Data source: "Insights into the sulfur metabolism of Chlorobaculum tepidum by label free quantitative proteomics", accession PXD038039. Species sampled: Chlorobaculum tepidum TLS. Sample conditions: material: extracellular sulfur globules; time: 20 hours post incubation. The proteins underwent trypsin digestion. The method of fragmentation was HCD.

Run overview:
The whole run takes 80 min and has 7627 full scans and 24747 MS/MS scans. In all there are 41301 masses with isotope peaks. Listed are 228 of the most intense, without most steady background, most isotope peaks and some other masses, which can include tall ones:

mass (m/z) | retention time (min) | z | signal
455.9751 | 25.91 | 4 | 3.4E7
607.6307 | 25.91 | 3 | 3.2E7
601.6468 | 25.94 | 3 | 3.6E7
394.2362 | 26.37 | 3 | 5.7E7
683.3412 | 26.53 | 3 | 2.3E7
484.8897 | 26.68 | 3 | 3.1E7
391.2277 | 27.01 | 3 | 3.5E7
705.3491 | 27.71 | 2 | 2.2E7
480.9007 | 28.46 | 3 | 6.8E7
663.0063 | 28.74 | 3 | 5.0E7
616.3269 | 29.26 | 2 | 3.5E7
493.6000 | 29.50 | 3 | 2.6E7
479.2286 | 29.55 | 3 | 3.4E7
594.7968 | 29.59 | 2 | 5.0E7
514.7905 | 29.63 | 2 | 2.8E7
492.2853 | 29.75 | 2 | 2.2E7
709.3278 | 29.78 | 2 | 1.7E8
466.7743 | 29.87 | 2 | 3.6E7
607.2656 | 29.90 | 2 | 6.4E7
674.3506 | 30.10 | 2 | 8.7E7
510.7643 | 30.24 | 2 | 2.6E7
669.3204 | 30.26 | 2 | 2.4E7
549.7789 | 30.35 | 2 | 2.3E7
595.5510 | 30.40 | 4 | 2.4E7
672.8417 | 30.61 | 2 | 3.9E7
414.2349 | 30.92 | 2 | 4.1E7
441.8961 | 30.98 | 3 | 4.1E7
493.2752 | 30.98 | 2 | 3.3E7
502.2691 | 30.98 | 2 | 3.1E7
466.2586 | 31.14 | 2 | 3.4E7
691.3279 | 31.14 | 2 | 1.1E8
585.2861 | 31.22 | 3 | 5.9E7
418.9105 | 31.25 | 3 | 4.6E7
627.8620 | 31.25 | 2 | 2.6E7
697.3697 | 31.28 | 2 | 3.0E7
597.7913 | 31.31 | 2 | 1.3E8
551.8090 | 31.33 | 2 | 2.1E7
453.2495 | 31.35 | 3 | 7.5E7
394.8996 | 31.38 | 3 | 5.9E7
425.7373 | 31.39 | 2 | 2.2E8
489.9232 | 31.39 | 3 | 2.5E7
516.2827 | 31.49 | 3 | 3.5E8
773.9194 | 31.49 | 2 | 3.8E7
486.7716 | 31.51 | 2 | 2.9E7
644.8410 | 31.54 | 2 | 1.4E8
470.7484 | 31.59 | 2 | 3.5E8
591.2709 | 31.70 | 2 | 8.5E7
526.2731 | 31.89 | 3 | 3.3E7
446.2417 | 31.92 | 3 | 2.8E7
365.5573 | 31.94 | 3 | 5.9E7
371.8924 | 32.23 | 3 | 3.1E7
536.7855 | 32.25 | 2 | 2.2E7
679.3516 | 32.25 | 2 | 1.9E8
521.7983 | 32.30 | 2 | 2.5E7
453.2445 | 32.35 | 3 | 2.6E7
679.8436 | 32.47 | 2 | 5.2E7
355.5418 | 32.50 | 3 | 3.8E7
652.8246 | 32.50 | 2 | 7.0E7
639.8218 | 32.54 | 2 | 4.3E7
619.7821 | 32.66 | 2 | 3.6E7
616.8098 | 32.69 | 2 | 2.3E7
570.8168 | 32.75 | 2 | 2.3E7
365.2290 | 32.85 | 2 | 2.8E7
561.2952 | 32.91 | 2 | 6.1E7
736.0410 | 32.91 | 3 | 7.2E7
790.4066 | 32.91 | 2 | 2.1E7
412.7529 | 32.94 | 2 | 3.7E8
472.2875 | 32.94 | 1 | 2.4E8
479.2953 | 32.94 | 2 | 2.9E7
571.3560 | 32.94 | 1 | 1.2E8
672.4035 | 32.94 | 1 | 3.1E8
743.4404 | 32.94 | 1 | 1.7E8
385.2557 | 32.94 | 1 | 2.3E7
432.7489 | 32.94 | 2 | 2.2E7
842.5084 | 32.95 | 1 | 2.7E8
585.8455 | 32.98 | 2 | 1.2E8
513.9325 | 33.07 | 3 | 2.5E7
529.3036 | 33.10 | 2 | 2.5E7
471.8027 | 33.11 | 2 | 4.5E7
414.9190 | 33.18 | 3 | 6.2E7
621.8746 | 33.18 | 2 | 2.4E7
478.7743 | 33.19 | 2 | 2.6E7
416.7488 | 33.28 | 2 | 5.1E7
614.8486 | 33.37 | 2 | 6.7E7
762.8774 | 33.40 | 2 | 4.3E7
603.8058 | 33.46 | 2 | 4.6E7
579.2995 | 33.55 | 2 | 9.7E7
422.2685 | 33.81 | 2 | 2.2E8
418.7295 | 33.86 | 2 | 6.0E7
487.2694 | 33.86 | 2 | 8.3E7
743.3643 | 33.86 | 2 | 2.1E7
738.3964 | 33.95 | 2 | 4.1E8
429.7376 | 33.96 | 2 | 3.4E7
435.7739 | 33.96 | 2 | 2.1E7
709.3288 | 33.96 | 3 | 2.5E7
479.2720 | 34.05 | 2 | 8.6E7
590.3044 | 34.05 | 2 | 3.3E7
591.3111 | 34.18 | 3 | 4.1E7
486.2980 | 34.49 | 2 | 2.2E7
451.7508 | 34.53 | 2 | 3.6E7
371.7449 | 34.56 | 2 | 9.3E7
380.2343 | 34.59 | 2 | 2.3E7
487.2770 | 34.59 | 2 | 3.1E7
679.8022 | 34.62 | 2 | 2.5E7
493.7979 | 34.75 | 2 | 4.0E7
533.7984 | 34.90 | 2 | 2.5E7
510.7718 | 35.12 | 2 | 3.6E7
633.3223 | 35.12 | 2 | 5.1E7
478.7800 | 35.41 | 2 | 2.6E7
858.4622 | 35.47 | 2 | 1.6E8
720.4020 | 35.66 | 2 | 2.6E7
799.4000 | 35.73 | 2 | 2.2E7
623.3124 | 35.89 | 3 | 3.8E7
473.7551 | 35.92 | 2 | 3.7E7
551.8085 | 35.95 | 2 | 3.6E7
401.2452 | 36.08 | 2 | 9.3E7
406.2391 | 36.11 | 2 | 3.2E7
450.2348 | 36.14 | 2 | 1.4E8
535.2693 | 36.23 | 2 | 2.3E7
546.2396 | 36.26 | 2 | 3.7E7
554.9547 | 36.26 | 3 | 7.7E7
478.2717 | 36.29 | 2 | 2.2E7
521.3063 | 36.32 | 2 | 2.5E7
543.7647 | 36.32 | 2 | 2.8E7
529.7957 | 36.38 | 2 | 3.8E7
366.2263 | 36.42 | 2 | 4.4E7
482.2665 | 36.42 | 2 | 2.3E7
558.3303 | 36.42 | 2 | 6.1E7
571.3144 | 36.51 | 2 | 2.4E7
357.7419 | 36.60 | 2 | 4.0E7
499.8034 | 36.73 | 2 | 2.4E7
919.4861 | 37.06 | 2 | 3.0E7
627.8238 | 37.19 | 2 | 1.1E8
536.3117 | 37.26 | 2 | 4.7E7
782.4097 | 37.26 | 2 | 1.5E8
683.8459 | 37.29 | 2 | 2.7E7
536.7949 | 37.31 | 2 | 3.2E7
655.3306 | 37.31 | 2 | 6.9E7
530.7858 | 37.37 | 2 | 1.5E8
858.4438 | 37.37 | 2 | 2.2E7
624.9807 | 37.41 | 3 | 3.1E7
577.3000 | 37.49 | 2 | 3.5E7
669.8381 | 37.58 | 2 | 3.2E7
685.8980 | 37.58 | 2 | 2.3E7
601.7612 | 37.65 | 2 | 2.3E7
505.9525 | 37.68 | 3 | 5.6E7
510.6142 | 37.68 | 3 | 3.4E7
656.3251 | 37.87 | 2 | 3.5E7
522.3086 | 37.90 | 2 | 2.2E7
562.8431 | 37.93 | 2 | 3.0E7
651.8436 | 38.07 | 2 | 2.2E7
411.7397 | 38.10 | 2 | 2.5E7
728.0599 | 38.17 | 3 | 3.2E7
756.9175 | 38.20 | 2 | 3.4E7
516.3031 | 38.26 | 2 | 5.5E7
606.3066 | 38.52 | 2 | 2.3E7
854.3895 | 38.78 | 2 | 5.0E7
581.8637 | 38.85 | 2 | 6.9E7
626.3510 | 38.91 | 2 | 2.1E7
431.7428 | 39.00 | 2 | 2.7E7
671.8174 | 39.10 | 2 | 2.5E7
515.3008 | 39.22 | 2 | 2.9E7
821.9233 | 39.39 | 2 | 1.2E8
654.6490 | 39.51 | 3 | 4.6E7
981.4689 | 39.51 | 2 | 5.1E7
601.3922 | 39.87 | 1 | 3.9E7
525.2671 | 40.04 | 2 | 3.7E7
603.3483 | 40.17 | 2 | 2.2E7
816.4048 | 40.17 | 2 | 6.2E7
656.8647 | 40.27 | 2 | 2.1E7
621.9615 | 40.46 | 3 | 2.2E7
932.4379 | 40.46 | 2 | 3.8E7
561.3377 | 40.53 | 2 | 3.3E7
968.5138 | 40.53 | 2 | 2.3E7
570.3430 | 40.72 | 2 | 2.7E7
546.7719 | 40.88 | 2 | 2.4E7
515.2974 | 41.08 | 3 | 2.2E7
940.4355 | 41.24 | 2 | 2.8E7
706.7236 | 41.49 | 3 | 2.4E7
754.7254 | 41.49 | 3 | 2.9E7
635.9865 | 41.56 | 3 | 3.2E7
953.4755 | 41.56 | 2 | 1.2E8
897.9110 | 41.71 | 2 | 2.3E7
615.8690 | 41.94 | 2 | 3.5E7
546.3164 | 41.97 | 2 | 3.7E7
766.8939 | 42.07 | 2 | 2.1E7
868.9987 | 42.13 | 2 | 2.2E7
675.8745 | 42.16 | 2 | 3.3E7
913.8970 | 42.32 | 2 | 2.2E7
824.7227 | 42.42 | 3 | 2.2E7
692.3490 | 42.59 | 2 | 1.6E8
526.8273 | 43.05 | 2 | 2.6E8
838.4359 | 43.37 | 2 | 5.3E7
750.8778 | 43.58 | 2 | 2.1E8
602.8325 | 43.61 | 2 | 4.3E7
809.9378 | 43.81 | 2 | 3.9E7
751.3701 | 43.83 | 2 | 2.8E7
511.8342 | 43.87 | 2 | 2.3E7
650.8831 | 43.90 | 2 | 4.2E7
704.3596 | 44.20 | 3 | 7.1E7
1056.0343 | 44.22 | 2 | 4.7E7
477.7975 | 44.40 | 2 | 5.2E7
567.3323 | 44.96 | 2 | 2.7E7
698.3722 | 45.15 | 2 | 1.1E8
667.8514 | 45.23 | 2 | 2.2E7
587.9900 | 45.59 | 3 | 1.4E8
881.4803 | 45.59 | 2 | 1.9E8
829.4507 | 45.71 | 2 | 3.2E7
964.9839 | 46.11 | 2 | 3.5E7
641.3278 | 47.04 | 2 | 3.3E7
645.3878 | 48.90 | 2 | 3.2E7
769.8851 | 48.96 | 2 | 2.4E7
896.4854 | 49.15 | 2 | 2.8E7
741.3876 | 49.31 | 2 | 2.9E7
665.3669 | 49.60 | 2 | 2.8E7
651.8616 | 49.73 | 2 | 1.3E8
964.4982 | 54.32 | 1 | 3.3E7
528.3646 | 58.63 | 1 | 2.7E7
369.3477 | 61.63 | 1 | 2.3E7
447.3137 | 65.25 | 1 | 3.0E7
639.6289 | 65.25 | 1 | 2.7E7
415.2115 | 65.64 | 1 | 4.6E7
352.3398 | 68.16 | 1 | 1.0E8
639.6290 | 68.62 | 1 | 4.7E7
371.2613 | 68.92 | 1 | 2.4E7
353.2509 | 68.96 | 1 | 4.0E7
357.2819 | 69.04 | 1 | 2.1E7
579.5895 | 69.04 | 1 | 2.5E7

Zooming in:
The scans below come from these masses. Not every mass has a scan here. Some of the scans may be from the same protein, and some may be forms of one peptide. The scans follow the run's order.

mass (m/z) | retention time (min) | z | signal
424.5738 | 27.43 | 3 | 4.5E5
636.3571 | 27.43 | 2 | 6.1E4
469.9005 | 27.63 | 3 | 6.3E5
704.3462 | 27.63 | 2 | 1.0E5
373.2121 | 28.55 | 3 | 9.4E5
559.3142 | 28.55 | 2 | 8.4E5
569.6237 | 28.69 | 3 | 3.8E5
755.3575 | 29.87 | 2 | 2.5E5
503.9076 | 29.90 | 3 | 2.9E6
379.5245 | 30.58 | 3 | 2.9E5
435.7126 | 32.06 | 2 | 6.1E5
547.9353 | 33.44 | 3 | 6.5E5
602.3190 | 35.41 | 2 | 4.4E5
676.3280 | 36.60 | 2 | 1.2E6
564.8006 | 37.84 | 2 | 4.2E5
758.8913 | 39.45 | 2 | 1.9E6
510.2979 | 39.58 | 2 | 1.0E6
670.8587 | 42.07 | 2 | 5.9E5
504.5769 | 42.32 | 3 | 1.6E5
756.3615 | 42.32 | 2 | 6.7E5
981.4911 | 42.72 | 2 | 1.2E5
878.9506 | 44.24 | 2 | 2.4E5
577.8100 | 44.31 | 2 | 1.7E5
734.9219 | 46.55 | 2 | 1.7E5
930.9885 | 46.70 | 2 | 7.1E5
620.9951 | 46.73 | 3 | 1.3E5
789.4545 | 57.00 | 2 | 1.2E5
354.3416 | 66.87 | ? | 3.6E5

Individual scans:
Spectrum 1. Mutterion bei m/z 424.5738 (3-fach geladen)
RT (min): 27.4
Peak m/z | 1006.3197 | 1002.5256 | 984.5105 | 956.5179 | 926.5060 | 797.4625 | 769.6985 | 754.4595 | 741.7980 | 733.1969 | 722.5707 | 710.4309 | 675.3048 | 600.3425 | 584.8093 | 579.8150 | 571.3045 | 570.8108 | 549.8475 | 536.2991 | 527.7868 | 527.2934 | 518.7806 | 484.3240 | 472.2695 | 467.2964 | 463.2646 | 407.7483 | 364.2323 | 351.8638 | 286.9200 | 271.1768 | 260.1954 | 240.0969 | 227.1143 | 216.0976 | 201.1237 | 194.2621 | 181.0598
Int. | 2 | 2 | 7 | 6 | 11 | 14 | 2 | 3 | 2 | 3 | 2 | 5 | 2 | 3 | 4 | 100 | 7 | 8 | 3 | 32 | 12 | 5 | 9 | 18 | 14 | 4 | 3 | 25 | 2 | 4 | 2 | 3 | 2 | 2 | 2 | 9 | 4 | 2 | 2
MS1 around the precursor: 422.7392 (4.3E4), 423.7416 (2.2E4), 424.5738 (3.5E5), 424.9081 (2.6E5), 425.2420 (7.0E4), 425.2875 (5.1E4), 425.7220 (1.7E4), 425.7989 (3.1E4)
Fragment assignments: 484.3240 [y4], 364.2323 [y6 2+ +SR], 407.7483 [y7 2+ +S], 472.2695 [y8 2+ +E], 536.2991 [y9 2+ +Q], 579.8150 [y10 2+ +S], 201.1237 [b2 +LS], 984.5105 [b9], 271.1768 [y2-NH3], 467.2964 [y4-NH3], 710.4309 [y6-NH3], 797.4625 [y7-NH3], 926.5060 [y8-NH3], 463.2646 [y8-H2O 2+], 527.2934 [y9-H2O 2+], 527.7868 [y9-NH3 2+], 570.8108 [y10-H2O 2+], 571.3045 [y10-NH3 2+], 956.5179 [a9], 216.0976 [int SQ]
Top candidate: LSQESSRPVLR (prob. 99%)
Protein: Phosphate-binding protein, putative (CT1106, Q8KDE6)

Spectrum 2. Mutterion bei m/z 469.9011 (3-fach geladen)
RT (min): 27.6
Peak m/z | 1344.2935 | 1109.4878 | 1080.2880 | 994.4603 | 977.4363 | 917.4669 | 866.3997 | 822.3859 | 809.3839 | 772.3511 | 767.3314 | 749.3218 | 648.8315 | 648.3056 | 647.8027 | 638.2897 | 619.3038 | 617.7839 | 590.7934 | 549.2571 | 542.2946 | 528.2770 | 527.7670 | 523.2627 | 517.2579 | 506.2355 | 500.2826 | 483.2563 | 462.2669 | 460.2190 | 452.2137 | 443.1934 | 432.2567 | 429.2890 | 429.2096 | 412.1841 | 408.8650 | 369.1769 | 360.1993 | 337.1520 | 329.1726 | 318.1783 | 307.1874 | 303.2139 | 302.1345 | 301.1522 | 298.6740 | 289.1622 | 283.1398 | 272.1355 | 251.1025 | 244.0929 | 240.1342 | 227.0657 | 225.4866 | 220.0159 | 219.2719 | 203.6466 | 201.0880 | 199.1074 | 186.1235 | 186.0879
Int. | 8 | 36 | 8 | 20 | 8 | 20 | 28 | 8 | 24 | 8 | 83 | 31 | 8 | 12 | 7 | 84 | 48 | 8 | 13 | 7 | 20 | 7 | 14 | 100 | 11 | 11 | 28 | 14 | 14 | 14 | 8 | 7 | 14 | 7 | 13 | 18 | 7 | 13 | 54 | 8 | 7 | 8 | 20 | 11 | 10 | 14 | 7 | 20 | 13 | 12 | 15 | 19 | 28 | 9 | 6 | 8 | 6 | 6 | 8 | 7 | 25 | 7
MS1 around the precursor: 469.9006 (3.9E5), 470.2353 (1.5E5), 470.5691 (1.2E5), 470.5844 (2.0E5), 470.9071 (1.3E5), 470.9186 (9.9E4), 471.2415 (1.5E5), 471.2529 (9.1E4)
Fragment assignments: 289.1622 [y2 +NR], 360.1993 [y3 +A], 523.2627 [y4 +Y], 638.2897 [y5 +D], 767.3314 [y6 +E], 866.3997 [y7 +V], 994.4603 [y8 +Q], 1109.4878 [y9 +D], 647.8027 [y11 2+ +GK], 542.2946 [b5], 272.1355 [y2-NH3], 506.2355 [y4-NH3], 749.3218 [y6-H2O], 977.4363 [y8-NH3], 199.1074 [b4-NH3 2+], 186.0879 [int AN], 186.1235 [int GK], 244.0929 [int DQ], 301.1522 [int GKD], 429.2096 [int GKDQ], 648.3056 [y11 2+ isotope]
Top candidate: IGKDQVEDYANR (prob. 99%)
Protein: Methionine synthase (metH, Q8KBD1)

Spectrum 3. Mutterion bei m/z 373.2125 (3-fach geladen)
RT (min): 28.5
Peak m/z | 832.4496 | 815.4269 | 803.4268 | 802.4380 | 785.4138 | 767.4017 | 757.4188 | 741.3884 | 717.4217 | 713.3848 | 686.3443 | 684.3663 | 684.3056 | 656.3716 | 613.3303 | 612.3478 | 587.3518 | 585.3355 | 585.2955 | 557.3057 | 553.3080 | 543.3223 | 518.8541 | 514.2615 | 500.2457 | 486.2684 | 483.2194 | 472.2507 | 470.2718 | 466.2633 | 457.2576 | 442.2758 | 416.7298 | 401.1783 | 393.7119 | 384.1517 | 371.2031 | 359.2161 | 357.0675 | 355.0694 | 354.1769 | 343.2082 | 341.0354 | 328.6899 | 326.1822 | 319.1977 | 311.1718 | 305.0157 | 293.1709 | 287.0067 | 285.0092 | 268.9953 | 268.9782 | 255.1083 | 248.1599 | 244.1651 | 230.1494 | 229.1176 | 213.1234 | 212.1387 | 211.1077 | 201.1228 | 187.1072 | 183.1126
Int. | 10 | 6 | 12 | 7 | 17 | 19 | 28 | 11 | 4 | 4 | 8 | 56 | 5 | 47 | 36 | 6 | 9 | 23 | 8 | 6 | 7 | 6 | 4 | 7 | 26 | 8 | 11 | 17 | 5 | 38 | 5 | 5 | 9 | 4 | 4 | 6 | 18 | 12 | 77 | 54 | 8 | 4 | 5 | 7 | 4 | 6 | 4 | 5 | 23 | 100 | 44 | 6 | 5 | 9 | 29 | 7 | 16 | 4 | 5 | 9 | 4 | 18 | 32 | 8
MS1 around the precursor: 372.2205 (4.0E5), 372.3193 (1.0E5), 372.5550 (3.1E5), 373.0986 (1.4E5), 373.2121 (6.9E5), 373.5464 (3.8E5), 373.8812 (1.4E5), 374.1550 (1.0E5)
Fragment assignments: 248.1599 [y2 +TK], 319.1977 [y3 +A], 717.4217 [y6 +REL], 359.2161 [y6 2+], 832.4496 [y7 +D], 416.7298 [y7 2+], 466.2633 [y8 2+ +V], 187.1072 [b2 +SV], 557.3057 [b5 +VDR], 686.3443 [b6 +E], 230.1494 [y2-H2O], 815.4269 [y7-NH3], 457.2576 [y8-H2O 2+]
Top candidate: SVVDRELATK (prob. 99%)
Protein: DUF4136 domain-containing protein (CT1519, Q8KCA5)

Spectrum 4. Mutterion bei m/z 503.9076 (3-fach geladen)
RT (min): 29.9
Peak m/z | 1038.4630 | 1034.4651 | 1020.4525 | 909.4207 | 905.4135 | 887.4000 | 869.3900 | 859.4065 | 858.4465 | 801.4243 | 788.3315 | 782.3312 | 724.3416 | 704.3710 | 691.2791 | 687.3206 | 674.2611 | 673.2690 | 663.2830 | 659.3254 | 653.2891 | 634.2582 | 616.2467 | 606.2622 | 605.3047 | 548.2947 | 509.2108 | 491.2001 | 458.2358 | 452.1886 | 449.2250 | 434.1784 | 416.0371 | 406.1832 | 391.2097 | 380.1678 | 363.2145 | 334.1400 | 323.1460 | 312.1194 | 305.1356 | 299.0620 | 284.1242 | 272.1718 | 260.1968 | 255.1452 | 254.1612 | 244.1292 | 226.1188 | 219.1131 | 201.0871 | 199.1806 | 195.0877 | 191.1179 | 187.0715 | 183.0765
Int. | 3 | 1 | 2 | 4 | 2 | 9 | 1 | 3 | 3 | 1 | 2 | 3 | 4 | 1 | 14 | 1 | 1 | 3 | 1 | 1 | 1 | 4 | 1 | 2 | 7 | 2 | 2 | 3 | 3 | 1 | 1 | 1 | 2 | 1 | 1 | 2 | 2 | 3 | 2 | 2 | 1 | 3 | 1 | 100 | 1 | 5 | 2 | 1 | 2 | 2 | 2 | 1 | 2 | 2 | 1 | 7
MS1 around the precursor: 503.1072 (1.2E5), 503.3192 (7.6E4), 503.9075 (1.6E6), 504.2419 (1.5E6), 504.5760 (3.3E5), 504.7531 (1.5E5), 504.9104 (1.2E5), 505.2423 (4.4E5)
Fragment assignments: 272.1718 [y2 +PR], 458.2358 [y4 +AD], 605.3047 [y5 +F], 704.3710 [y6 +V], 801.4243 [y7 +P], 858.4465 [y8 +G], 201.0871 [b2 +EA], 905.4135 [b9], 254.1612 [y2-H2O], 255.1452 [y2-NH3], 183.0765 [b2-H2O], 312.1194 [b3-H2O], 634.2582 [b6-H2O], 691.2791 [b7-H2O], 788.3315 [b8-H2O], 887.4000 [b9-H2O], 1034.4651 [b10-H2O], 187.0715 [int EG], 191.1179 [int FA-CO], 195.0877 [int HG], 219.1131 [int FA], 284.1242 [int ADP], 323.1460 [int GQH], 334.1400 [int FAD], 380.1678 [int GQHG], 391.2097 [int HGPV], 452.1886 [int EGQH]
Top candidate: EAEGQHGPVFADPR (prob. 99%)
Protein: NADH dehydrogenase I, subunit 5 (ndhF, Q8KEB5)

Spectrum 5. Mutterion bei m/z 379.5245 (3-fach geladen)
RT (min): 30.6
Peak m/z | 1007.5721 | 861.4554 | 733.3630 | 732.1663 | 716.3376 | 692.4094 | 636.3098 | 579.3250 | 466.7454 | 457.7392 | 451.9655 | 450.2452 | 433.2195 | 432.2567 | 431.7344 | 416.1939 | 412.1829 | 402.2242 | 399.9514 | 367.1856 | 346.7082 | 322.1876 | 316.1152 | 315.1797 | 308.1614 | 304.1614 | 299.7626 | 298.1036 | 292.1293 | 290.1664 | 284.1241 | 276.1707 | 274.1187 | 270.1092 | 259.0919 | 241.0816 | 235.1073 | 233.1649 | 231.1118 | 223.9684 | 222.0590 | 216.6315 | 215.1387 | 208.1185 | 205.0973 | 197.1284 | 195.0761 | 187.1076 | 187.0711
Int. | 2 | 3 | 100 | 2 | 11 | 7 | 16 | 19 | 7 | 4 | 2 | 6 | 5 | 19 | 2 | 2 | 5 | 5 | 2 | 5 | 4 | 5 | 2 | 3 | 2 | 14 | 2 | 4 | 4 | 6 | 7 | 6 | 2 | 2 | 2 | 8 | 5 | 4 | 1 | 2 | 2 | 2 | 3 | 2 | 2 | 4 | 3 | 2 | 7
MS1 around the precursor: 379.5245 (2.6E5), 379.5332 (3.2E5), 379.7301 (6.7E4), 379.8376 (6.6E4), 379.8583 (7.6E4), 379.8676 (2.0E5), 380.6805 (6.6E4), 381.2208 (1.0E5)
Fragment assignments: 304.1614 [y2 +ER], 432.2567 [y3 +K], 216.6315 [y3 2+], 579.3250 [y4 +F], 290.1664 [y4 2+], 692.4094 [y5 +L], 346.7082 [y5 2+], 187.0711 [b2 +EG], 316.1152 [b3 +E], 208.1185 [y3-NH3 2+], 402.2242 [y6-H2O 2+], 466.7454 [y7-H2O 2+], 298.1036 [b3-H2O]
Top candidate: EGEELFKER (prob. 99%)
Protein: Methionine synthase (metH, Q8KBD1)
Probably mixed in: AGFKPGEQFR (3+), giving 322.1876 [y2], 450.2452 [y3], 636.3098 [y5], 733.3630 [y6], 861.4554 [y7]

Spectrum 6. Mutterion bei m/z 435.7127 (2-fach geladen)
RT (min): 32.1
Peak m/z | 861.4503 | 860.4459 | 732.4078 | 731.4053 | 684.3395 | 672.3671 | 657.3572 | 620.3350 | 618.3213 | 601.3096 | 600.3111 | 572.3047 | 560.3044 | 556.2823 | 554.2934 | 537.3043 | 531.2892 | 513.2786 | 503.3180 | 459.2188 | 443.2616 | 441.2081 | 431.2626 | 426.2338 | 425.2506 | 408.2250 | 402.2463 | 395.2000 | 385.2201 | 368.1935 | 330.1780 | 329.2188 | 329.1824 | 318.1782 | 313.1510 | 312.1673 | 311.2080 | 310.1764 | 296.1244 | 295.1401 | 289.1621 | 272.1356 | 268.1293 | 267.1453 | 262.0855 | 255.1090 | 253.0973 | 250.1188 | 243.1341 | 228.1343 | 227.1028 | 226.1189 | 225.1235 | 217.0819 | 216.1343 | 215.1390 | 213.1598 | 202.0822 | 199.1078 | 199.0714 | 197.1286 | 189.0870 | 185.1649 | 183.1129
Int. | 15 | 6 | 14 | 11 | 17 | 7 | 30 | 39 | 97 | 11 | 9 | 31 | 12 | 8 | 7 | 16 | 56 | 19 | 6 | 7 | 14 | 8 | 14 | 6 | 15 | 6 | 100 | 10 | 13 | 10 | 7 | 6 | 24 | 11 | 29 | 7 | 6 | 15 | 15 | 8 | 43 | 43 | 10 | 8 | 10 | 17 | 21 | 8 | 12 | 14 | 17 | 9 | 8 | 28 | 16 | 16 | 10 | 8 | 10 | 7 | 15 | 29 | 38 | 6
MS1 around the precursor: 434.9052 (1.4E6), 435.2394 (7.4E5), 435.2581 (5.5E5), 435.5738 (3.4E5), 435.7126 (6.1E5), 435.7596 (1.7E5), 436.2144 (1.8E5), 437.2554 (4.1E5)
Fragment assignments: 310.1764 [y2 +YK], 537.3043 [y5 +GGL], 684.3395 [y6 +M[Oxidation]]
Top candidate: WM[Oxidation]GGLYK (prob. 55%); anything else (prob. 45%)
Protein: NADH dehydrogenase I, subunit 5 (ndhF, Q8KEB5), if the peptide is right
Probably mixed in: NSKIEISELNR (3+), giving 202.0822 [b2], 289.1621 [y2], 330.1780 [b3], 402.2463 [y3], 443.2616 [b4], 531.2892 [y4], 572.3047 [b5], 618.3213 [y5], 731.4053 [y6], 860.4459 [y7]

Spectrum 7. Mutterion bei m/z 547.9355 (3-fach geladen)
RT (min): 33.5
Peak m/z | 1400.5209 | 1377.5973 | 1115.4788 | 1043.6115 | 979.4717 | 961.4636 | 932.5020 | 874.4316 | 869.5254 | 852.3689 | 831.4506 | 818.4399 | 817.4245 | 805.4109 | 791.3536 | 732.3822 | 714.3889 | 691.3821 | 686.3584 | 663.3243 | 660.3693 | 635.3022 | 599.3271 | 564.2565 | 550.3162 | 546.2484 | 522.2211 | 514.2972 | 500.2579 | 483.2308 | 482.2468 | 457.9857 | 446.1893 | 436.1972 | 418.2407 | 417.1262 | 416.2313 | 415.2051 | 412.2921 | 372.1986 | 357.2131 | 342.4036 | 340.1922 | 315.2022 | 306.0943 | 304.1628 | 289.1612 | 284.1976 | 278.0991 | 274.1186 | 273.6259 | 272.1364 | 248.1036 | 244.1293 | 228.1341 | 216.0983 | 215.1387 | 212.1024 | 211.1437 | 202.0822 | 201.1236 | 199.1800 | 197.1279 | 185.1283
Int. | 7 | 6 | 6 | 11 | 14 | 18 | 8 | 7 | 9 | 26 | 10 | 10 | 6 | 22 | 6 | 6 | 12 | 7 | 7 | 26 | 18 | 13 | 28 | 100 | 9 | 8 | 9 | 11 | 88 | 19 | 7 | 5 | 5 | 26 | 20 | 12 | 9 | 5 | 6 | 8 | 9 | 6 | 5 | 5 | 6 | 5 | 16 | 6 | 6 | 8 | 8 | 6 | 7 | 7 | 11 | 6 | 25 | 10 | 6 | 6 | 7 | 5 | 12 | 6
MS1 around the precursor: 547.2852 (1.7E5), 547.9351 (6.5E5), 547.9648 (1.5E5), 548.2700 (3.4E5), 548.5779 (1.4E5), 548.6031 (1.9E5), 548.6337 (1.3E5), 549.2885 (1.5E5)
Fragment assignments: 289.1612 [y2 +NR], 436.1972 [y3 +M[Oxidation]], 564.2565 [y4 +Q], 663.3243 [y5 +V], 1115.4788 [y9], 284.1976 [b3 +GIL], 412.2921 [b4 +K], 805.4109 [b7 +DYD], 979.4717 [b9 +SS], 272.1364 [y2-NH3], 372.1986 [y3-CH4SO], 500.2579 [y4-CH4SO], 546.2484 [y4-H2O], 274.1186 [y4-NH3 2+], 599.3271 [y5-CH4SO], 686.3584 [y6-CH4SO], 874.4316 [b8-H2O], 961.4636 [b9-H2O], 357.2131 [int LKD], 522.2211 [int KDYD]
Top candidate: GILKDYDSSVQM[Oxidation]NR (prob. 99%)
Protein: DUF4136 domain-containing protein (CT1519, Q8KCA5)

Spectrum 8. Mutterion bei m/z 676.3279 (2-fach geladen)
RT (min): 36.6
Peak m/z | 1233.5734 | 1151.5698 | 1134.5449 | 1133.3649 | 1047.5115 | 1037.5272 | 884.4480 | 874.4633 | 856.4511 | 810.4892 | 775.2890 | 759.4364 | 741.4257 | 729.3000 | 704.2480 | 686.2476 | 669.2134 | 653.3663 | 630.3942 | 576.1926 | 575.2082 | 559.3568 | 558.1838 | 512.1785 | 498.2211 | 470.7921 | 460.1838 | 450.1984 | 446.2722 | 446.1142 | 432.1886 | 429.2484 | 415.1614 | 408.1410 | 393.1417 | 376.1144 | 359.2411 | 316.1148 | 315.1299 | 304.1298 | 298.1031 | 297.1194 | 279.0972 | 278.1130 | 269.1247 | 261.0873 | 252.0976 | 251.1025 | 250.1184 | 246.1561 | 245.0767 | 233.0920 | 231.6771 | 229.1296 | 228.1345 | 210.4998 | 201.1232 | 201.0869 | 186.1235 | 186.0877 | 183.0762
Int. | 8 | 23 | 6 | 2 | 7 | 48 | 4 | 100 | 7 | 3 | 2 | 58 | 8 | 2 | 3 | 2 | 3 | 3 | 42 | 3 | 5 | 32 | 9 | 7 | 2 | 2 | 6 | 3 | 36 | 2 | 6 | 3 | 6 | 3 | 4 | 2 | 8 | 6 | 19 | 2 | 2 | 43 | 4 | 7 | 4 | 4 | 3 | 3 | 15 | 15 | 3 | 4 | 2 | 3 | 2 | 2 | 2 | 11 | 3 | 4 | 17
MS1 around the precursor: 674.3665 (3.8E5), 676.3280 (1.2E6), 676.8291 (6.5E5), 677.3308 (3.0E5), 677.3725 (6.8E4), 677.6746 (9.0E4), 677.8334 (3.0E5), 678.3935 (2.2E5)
Fragment assignments: 246.1561 [y2 +AR], 359.2411 [y3 +I], 446.2722 [y4 +S], 559.3568 [y5 +L], 630.3942 [y6 +A], 759.4364 [y7 +E], 874.4633 [y8 +D], 1037.5272 [y9 +Y], 1151.5698 [y10 +N], 201.0869 [b2 +EA], 315.1299 [b3 +N], 229.1296 [y2-NH3], 429.2484 [y4-NH3], 741.4257 [y7-H2O], 856.4511 [y8-H2O], 1134.5449 [y10-NH3], 183.0762 [b2-H2O], 297.1194 [b3-H2O], 298.1031 [b3-NH3], 460.1838 [b4-H2O], 575.2082 [b5-H2O], 576.1926 [b5-NH3], 704.2480 [b6-H2O], 775.2890 [b7-H2O], 186.0877 [int AN], 201.1232 [int LS], 245.0767 [int DE], 250.1184 [int NY-CO], 251.1025 [int YD-CO], 278.1130 [int NY], 279.0972 [int YD], 316.1148 [int DEA], 393.1417 [int NYD], 408.1410 [int YDE]
Top candidate: EANYDEALSIAR (prob. 99%)
Protein: Methionine synthase (metH, Q8KBD1)

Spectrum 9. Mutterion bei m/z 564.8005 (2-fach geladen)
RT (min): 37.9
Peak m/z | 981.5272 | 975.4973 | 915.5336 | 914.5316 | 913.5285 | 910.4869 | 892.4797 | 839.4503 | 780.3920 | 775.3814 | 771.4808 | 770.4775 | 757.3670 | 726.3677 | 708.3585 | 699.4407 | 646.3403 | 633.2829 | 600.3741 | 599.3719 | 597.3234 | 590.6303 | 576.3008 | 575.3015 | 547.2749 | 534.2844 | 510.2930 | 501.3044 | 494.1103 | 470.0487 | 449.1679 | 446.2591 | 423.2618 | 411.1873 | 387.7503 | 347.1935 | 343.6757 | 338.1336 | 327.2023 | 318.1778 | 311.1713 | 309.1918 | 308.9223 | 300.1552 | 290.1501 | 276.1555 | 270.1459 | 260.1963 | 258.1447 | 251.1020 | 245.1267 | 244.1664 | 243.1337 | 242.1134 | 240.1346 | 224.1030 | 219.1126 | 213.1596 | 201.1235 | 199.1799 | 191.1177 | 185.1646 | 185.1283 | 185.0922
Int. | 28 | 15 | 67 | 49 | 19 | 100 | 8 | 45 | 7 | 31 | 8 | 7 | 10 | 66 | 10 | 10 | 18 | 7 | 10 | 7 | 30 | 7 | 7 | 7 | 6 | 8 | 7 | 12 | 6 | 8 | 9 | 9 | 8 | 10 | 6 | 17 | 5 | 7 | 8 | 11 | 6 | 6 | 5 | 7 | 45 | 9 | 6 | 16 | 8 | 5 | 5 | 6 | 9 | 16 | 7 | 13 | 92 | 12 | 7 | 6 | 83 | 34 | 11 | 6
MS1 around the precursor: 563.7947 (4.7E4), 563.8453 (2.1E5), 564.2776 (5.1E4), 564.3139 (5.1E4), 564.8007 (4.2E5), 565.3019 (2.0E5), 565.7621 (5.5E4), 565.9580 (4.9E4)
Fragment assignments: 260.1963 [y2 +LK], 423.2618 [y3 +Y], 510.2930 [y4 +S], 597.3234 [y5 +S], 726.3677 [y6 +E], 839.4503 [y7 +I], 910.4869 [y8 +A], 981.5272 [y9 +A], 219.1126 [b2 +FA], 290.1501 [b3 +A], 708.3585 [y6-H2O], 892.4797 [y8-H2O], 191.1177 [a2], 185.1283 [int AI], 243.1337 [int IE], 251.1020 [int SY], 338.1336 [int SSY]
Top candidate: FAAIESSYLK (prob. 99%)
Protein: Iron(III) ABC transporter, periplasmic iron-binding protein (CT0410, Q8KFB7)

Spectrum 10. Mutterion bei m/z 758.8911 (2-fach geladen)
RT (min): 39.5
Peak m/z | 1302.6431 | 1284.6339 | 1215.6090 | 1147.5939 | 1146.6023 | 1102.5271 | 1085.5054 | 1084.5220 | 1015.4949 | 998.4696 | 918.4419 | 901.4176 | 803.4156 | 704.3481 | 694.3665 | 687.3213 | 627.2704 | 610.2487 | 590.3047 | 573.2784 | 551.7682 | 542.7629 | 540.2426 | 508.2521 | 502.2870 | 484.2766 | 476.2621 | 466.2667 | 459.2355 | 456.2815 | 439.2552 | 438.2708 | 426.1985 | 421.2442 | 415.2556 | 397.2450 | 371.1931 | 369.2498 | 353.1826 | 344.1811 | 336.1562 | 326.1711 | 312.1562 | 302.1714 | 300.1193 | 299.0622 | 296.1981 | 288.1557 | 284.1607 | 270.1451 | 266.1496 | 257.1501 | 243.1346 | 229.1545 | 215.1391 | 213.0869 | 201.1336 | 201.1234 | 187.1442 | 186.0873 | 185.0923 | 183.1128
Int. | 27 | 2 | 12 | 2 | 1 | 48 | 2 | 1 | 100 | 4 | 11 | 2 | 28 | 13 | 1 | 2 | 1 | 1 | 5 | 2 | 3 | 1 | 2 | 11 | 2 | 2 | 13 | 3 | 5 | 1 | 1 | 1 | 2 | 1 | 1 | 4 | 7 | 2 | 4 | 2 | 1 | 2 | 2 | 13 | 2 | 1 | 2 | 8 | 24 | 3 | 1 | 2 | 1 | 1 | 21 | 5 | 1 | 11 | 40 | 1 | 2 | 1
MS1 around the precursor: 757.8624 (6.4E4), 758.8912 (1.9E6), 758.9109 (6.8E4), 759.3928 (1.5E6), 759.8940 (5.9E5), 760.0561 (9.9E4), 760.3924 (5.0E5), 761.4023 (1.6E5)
Fragment assignments: 476.2621 [y4], 590.3047 [y5 +N], 704.3481 [y6 +N], 803.4156 [y7 +V], 918.4419 [y8 +D], 1015.4949 [y9 +P], 508.2521 [y9 2+], 1102.5271 [y10 +S], 551.7682 [y10 2+], 1215.6090 [y11 +L], 1302.6431 [y12 +S], 215.1391 [b2 +TL], 302.1714 [b3 +S], 415.2556 [b4 +L], 502.2870 [b5 +S], 459.2355 [y4-NH3], 573.2784 [y5-NH3], 687.3213 [y6-NH3], 901.4176 [y8-NH3], 998.4696 [y9-NH3], 1084.5220 [y10-H2O], 1085.5054 [y10-NH3], 542.7629 [y10-H2O 2+], 1284.6339 [y12-H2O], 284.1607 [b3-H2O], 397.2450 [b4-H2O], 484.2766 [b5-H2O], 187.1442 [a2], 183.1128 [int LS-H2O], 185.0923 [int SP], 201.1234 [int LS], 213.0869 [int PD], 270.1451 [int SLS-H2O], 288.1557 [int SLS], 300.1193 [int SPD], 312.1562 [int PDV], 426.1985 [int PDVN], 540.2426 [int PDVNN]
Top candidate: TLSLSPDVNNPGFR (prob. 99%)
Protein: Methionine synthase (metH, Q8KBD1)

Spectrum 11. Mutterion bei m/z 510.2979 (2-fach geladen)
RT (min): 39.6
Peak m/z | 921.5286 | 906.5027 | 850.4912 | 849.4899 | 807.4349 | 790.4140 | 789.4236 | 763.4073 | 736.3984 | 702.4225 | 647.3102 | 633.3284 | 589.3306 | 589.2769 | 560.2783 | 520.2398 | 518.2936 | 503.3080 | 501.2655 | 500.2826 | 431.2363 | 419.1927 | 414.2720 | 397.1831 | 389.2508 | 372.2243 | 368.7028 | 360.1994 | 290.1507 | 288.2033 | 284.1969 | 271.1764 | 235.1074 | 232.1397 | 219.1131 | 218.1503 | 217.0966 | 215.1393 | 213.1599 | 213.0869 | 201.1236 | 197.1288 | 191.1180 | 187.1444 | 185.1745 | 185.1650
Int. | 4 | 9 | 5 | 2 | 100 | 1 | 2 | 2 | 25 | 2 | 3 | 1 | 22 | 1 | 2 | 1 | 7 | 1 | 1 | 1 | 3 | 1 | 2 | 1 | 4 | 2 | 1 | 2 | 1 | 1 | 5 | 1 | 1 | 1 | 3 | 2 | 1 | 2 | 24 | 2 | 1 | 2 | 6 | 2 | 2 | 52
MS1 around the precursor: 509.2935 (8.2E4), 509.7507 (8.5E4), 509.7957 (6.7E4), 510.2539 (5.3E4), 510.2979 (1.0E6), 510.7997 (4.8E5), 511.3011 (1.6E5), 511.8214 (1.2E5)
Fragment assignments: 288.2033 [y2 +IR], 389.2508 [y3 +T], 518.2936 [y4 +E], 589.3306 [y5 +A], 736.3984 [y6 +F], 368.7028 [y6 2+], 807.4349 [y7 +A], 906.5027 [y8 +V], 213.1599 [b2 +LV], 284.1969 [b3 +A], 271.1764 [y2-NH3], 372.2243 [y3-NH3], 500.2826 [y4-H2O], 501.2655 [y4-NH3], 789.4236 [y7-H2O], 790.4140 [y7-NH3], 185.1650 [a2], 187.1444 [int TI-CO], 191.1180 [int AF-CO], 197.1288 [int TI-H2O], 215.1393 [int TI], 219.1131 [int AF], 290.1507 [int AFA], 419.1927 [int AFAE]
Top candidate: LVAFAETIR (prob. 99%)
Protein: Methionine synthase (metH, Q8KBD1)

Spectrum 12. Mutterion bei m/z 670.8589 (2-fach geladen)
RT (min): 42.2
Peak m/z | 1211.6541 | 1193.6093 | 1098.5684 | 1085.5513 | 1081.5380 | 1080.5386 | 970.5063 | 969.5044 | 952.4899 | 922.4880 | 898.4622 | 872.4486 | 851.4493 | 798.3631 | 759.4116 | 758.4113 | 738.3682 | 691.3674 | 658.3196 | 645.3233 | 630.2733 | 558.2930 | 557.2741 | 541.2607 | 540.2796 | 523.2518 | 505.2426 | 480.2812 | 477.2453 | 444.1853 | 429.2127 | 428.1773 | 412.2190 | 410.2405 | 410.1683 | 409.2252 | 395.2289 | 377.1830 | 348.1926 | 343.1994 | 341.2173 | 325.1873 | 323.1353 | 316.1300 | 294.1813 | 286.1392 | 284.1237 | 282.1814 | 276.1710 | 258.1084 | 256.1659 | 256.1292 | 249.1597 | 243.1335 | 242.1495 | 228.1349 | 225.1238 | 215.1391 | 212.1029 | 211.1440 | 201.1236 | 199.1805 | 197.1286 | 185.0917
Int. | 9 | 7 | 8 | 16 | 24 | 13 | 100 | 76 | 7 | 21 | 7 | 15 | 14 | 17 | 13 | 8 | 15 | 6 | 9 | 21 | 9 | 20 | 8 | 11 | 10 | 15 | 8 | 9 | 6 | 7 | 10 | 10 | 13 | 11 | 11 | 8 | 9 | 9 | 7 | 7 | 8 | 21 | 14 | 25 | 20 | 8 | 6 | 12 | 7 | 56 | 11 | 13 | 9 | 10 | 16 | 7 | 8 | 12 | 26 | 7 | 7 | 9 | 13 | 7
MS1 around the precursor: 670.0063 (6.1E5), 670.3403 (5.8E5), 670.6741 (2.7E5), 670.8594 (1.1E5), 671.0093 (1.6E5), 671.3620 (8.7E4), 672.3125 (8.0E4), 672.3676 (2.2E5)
Fragment assignments: 480.2812 [y4], 738.3682 [y6 +EE], 851.4493 [y7 +I], 922.4880 [y8 +A], 1085.5513 [y9 +Y], 256.1659 [b3 +AAL]
Top candidate: AALYAIEEYAVK (prob. 90%)
Protein: Methionine synthase (metH, Q8KBD1)

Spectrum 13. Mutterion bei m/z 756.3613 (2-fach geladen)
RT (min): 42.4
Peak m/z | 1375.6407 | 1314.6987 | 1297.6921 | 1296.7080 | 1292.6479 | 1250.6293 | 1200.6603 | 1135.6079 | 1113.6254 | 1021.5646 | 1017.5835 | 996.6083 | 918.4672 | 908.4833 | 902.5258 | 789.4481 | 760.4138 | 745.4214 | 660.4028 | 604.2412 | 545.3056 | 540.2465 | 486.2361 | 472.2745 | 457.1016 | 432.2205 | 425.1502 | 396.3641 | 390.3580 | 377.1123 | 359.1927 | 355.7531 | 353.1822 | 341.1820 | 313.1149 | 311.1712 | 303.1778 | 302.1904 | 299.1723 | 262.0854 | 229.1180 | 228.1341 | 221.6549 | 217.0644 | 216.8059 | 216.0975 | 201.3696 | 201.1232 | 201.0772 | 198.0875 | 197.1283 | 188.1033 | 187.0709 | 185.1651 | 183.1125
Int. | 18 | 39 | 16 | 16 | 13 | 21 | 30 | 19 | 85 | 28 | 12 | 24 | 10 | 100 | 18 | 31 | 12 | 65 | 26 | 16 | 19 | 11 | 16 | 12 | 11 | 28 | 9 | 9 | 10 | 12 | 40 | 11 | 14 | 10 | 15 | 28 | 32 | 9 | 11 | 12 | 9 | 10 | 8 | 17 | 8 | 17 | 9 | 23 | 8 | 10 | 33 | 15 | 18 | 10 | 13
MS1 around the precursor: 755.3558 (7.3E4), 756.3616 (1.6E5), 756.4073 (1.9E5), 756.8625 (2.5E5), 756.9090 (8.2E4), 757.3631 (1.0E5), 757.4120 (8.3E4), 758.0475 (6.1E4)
Fragment assignments: 303.1778 [y2 +QR], 432.2205 [y3 +E], 545.3056 [y4 +I], 745.4214 [y6 +SL], 908.4833 [y7 +Y], 1021.5646 [y8 +L], 1135.6079 [y9 +N], 1250.6293 [y10 +D], 262.0854 [b2 +M[Oxidation]N], 377.1123 [b3 +D], 604.2412 [b5 +NL], 198.0875 [b2-CH4SO], 313.1149 [b3-CH4SO]
Top candidate: M[Oxidation]NDNLYSLIEQR (prob. 99%)
Protein: Methionine synthase (metH, Q8KBD1)
Probably mixed in: NTGDGAGILIQIPDK (2+), giving 216.0975 [b2], 359.1927 [y3], 472.2745 [y4], 996.6083 [y9], 1296.7080 [y13]

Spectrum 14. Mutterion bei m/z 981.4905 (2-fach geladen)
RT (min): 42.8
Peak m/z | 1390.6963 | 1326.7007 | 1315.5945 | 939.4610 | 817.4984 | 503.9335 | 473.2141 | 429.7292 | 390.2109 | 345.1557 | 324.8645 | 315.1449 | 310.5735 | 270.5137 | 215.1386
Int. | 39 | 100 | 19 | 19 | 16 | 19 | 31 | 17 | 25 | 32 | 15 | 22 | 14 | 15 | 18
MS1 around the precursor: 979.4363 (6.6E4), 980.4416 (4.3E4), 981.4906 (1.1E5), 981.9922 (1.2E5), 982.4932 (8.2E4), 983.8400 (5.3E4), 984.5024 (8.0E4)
Fragment assignments: 390.2109 [y4], 1390.6963 [y14], 345.1557 [b3 +TGW], 473.2141 [b4 +Q], 1326.7007 [y14-CH4SO]
Top candidate: TGWQVPVM[Oxidation]VSGTVVDASGR (prob. 60%); anything else (prob. 40%)
Protein: Methionine synthase (metH, Q8KBD1), if the peptide is right

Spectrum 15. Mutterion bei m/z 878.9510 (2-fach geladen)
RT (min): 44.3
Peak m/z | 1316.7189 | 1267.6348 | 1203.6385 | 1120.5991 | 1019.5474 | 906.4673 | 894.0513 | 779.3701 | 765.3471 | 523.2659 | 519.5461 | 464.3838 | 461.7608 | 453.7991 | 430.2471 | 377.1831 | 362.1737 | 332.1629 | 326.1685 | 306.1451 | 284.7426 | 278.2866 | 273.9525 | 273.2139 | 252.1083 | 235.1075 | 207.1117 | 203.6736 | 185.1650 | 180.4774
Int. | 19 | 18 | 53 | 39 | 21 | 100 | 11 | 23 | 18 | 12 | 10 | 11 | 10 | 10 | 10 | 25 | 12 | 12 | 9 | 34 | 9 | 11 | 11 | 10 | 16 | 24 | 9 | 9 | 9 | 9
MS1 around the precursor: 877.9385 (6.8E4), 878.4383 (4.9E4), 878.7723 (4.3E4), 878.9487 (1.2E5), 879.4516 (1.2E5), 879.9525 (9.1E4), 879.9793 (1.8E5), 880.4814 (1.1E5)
Fragment assignments: 906.4673 [y8], 1019.5474 [y9 +L], 1120.5991 [y10 +T], 1267.6348 [y11 +M[Oxidation]], 235.1075 [b2 +YA], 306.1451 [b3 +A], 377.1831 [b4 +A], 1203.6385 [y11-CH4SO], 1316.7189 [y12-CH4SO], 207.1117 [a2], 332.1629 [int AIM[Oxidation]], 362.1737 [int IM[Oxidation]T]
Top candidate: YAAAIM[Oxidation]TLPEYAASLR (prob. 90%)
Protein: Phosphate-binding protein, putative (CT1106, Q8KDE6)

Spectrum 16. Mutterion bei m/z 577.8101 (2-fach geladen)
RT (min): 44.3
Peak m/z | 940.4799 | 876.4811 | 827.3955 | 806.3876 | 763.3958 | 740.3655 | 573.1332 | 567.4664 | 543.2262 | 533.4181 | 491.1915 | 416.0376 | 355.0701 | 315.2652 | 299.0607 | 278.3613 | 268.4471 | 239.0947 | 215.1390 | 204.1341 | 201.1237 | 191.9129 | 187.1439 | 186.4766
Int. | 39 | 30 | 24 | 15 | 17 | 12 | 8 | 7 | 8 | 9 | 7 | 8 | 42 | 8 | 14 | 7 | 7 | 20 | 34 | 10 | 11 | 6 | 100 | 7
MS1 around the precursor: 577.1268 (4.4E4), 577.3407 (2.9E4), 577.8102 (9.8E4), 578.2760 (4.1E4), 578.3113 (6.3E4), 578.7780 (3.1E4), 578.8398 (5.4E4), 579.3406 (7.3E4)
Fragment assignments: 204.1341 [y2 +GK], 740.3655 [y6], 827.3955 [y7 +S], 940.4799 [y8 +L], 215.1390 [b2 +TL], 763.3958 [y7-CH4SO], 876.4811 [y8-CH4SO], 187.1439 [a2], 201.1237 [int LS]
Top candidate: TLLSEM[Oxidation]LFGK (prob. 90%)
Protein: Phosphate-binding protein, putative (CT1106, Q8KDE6)

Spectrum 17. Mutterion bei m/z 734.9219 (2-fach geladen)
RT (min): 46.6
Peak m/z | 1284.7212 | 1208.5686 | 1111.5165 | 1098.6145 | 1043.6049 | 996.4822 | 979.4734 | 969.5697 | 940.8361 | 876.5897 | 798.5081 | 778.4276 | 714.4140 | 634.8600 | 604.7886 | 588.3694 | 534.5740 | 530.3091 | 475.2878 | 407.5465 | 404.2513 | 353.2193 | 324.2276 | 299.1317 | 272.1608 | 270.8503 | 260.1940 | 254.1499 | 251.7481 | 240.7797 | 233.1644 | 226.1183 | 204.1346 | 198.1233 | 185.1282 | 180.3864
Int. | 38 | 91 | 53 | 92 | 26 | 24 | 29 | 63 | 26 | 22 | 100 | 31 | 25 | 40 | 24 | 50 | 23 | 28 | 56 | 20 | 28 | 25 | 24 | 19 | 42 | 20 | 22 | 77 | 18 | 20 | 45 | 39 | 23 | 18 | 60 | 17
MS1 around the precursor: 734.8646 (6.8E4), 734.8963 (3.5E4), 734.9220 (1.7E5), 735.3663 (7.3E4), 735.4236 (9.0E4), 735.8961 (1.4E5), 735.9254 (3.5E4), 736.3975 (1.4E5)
Fragment assignments: 204.1346 [y2 +GK], 404.2513 [y4 +SL], 475.2878 [y5 +A], 588.3694 [y6 +L], 798.5081 [y8 +PL], 969.5697 [y10 +GN], 1098.6145 [y11 +E], 1284.7212 [y13 +SV], 185.1282 [b2 +AL], 272.1608 [b3 +S], 254.1499 [b3-H2O], 353.2193 [b4-H2O], 324.2276 [int PLL]
Top candidate: ALSVEGNPLLASLGK (prob. 99%)
Protein: RecBCD enzyme subunit RecC (recC, Q8KDI2)

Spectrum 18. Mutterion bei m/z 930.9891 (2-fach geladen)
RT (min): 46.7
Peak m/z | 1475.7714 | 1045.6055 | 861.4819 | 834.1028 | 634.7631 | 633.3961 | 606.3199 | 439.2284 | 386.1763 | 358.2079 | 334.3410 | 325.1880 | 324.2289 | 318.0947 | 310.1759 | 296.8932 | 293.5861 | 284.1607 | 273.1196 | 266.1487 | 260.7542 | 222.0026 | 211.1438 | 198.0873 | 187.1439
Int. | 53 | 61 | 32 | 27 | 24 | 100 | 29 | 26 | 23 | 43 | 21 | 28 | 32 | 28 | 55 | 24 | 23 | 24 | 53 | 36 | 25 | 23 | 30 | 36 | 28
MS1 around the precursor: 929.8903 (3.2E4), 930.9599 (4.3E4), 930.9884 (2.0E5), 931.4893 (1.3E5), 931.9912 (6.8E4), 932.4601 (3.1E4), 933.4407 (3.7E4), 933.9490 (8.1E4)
Fragment assignments: 310.1759 [y2 +YK], 633.3961 [y5 +PLI], 861.4819 [y7 +NN], 1045.6055 [y9 +LA], 1475.7714 [y13], 273.1196 [b4], 198.0873 [b3-H2O], 211.1438 [int PL], 318.0947 [int SDD], 324.2289 [int PLI], 325.1880 [int NPL], 439.2284 [int NNPL]
Top candidate: GSAGISDDILANNPLIYK (prob. 90%)
Protein: DUF4136 domain-containing protein (CT1519, Q8KCA5)

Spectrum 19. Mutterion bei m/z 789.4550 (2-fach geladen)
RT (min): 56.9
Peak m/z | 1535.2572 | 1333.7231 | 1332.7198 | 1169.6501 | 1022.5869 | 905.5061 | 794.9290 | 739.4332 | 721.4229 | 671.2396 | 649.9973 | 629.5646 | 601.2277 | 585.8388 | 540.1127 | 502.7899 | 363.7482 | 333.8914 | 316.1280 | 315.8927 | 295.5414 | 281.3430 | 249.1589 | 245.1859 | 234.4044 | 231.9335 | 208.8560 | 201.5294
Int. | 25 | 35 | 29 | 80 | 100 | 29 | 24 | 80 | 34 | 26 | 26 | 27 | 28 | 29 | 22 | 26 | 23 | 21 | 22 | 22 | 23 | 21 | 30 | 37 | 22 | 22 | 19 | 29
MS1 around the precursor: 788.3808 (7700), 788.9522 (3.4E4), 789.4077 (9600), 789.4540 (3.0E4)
Fragment assignments: none
Top candidate: none found

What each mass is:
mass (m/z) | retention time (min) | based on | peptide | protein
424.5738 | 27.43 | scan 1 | LSQESSRPVLR | Phosphate-binding protein, putative (Q8KDE6)
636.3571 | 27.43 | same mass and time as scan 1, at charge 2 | LSQESSRPVLR | Phosphate-binding protein, putative (Q8KDE6)
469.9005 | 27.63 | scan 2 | IGKDQVEDYANR | metH
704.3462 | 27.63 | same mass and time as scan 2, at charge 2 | IGKDQVEDYANR | metH
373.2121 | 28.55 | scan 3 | SVVDRELATK | DUF4136 domain-containing protein (Q8KCA5)
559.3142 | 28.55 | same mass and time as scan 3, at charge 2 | SVVDRELATK | DUF4136 domain-containing protein (Q8KCA5)
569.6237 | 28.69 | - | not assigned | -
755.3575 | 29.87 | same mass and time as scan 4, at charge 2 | EAEGQHGPVFADPR | ndhF
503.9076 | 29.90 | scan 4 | EAEGQHGPVFADPR | ndhF
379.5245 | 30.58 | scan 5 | EGEELFKER | metH
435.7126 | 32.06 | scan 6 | WM[Oxidation]GGLYK (uncertain) | ndhF, if the peptide is right
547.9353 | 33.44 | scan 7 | GILKDYDSSVQM[Oxidation]NR | DUF4136 domain-containing protein (Q8KCA5)
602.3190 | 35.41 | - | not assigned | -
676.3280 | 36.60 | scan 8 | EANYDEALSIAR | metH
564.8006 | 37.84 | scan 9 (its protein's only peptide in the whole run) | FAAIESSYLK | Iron(III) ABC transporter, periplasmic iron-binding protein (Q8KFB7) (rests on one peptide)
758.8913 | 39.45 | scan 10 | TLSLSPDVNNPGFR | metH
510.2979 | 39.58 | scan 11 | LVAFAETIR | metH
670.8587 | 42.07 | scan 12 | AALYAIEEYAVK | metH
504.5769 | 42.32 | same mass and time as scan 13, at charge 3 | M[Oxidation]NDNLYSLIEQR | metH
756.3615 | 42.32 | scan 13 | M[Oxidation]NDNLYSLIEQR | metH
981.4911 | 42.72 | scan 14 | TGWQVPVM[Oxidation]VSGTVVDASGR (uncertain) | metH, if the peptide is right
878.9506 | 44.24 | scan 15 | YAAAIM[Oxidation]TLPEYAASLR | Phosphate-binding protein, putative (Q8KDE6)
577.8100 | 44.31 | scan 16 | TLLSEM[Oxidation]LFGK | Phosphate-binding protein, putative (Q8KDE6)
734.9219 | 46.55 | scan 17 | ALSVEGNPLLASLGK | recC
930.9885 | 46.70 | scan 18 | GSAGISDDILANNPLIYK | DUF4136 domain-containing protein (Q8KCA5)
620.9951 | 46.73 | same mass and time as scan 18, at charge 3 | GSAGISDDILANNPLIYK | DUF4136 domain-containing protein (Q8KCA5)
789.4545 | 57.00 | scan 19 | not assigned | -
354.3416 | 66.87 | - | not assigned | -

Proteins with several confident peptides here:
- Scans 1, 15 and 16: 3 peptides of Phosphate-binding protein, putative (CT1106, Q8KDE6). These scans cover residues 79-89, 181-190 and 214-229 of its 312 residues.
- Scans 2, 5, 8, 10, 11, 12 and 13: 7 peptides of Methionine synthase (metH, Q8KBD1). These scans cover residues 1-12, 136-149, 188-199, 375-386, 459-467, 629-637 and 1196-1207 of its 1228 residues. Scan 14 may belong here too.
- Scans 3, 7 and 18: 3 peptides of DUF4136 domain-containing protein (CT1519, Q8KCA5). These scans cover residues 46-63, 67-76 and 164-177 of its 195 residues.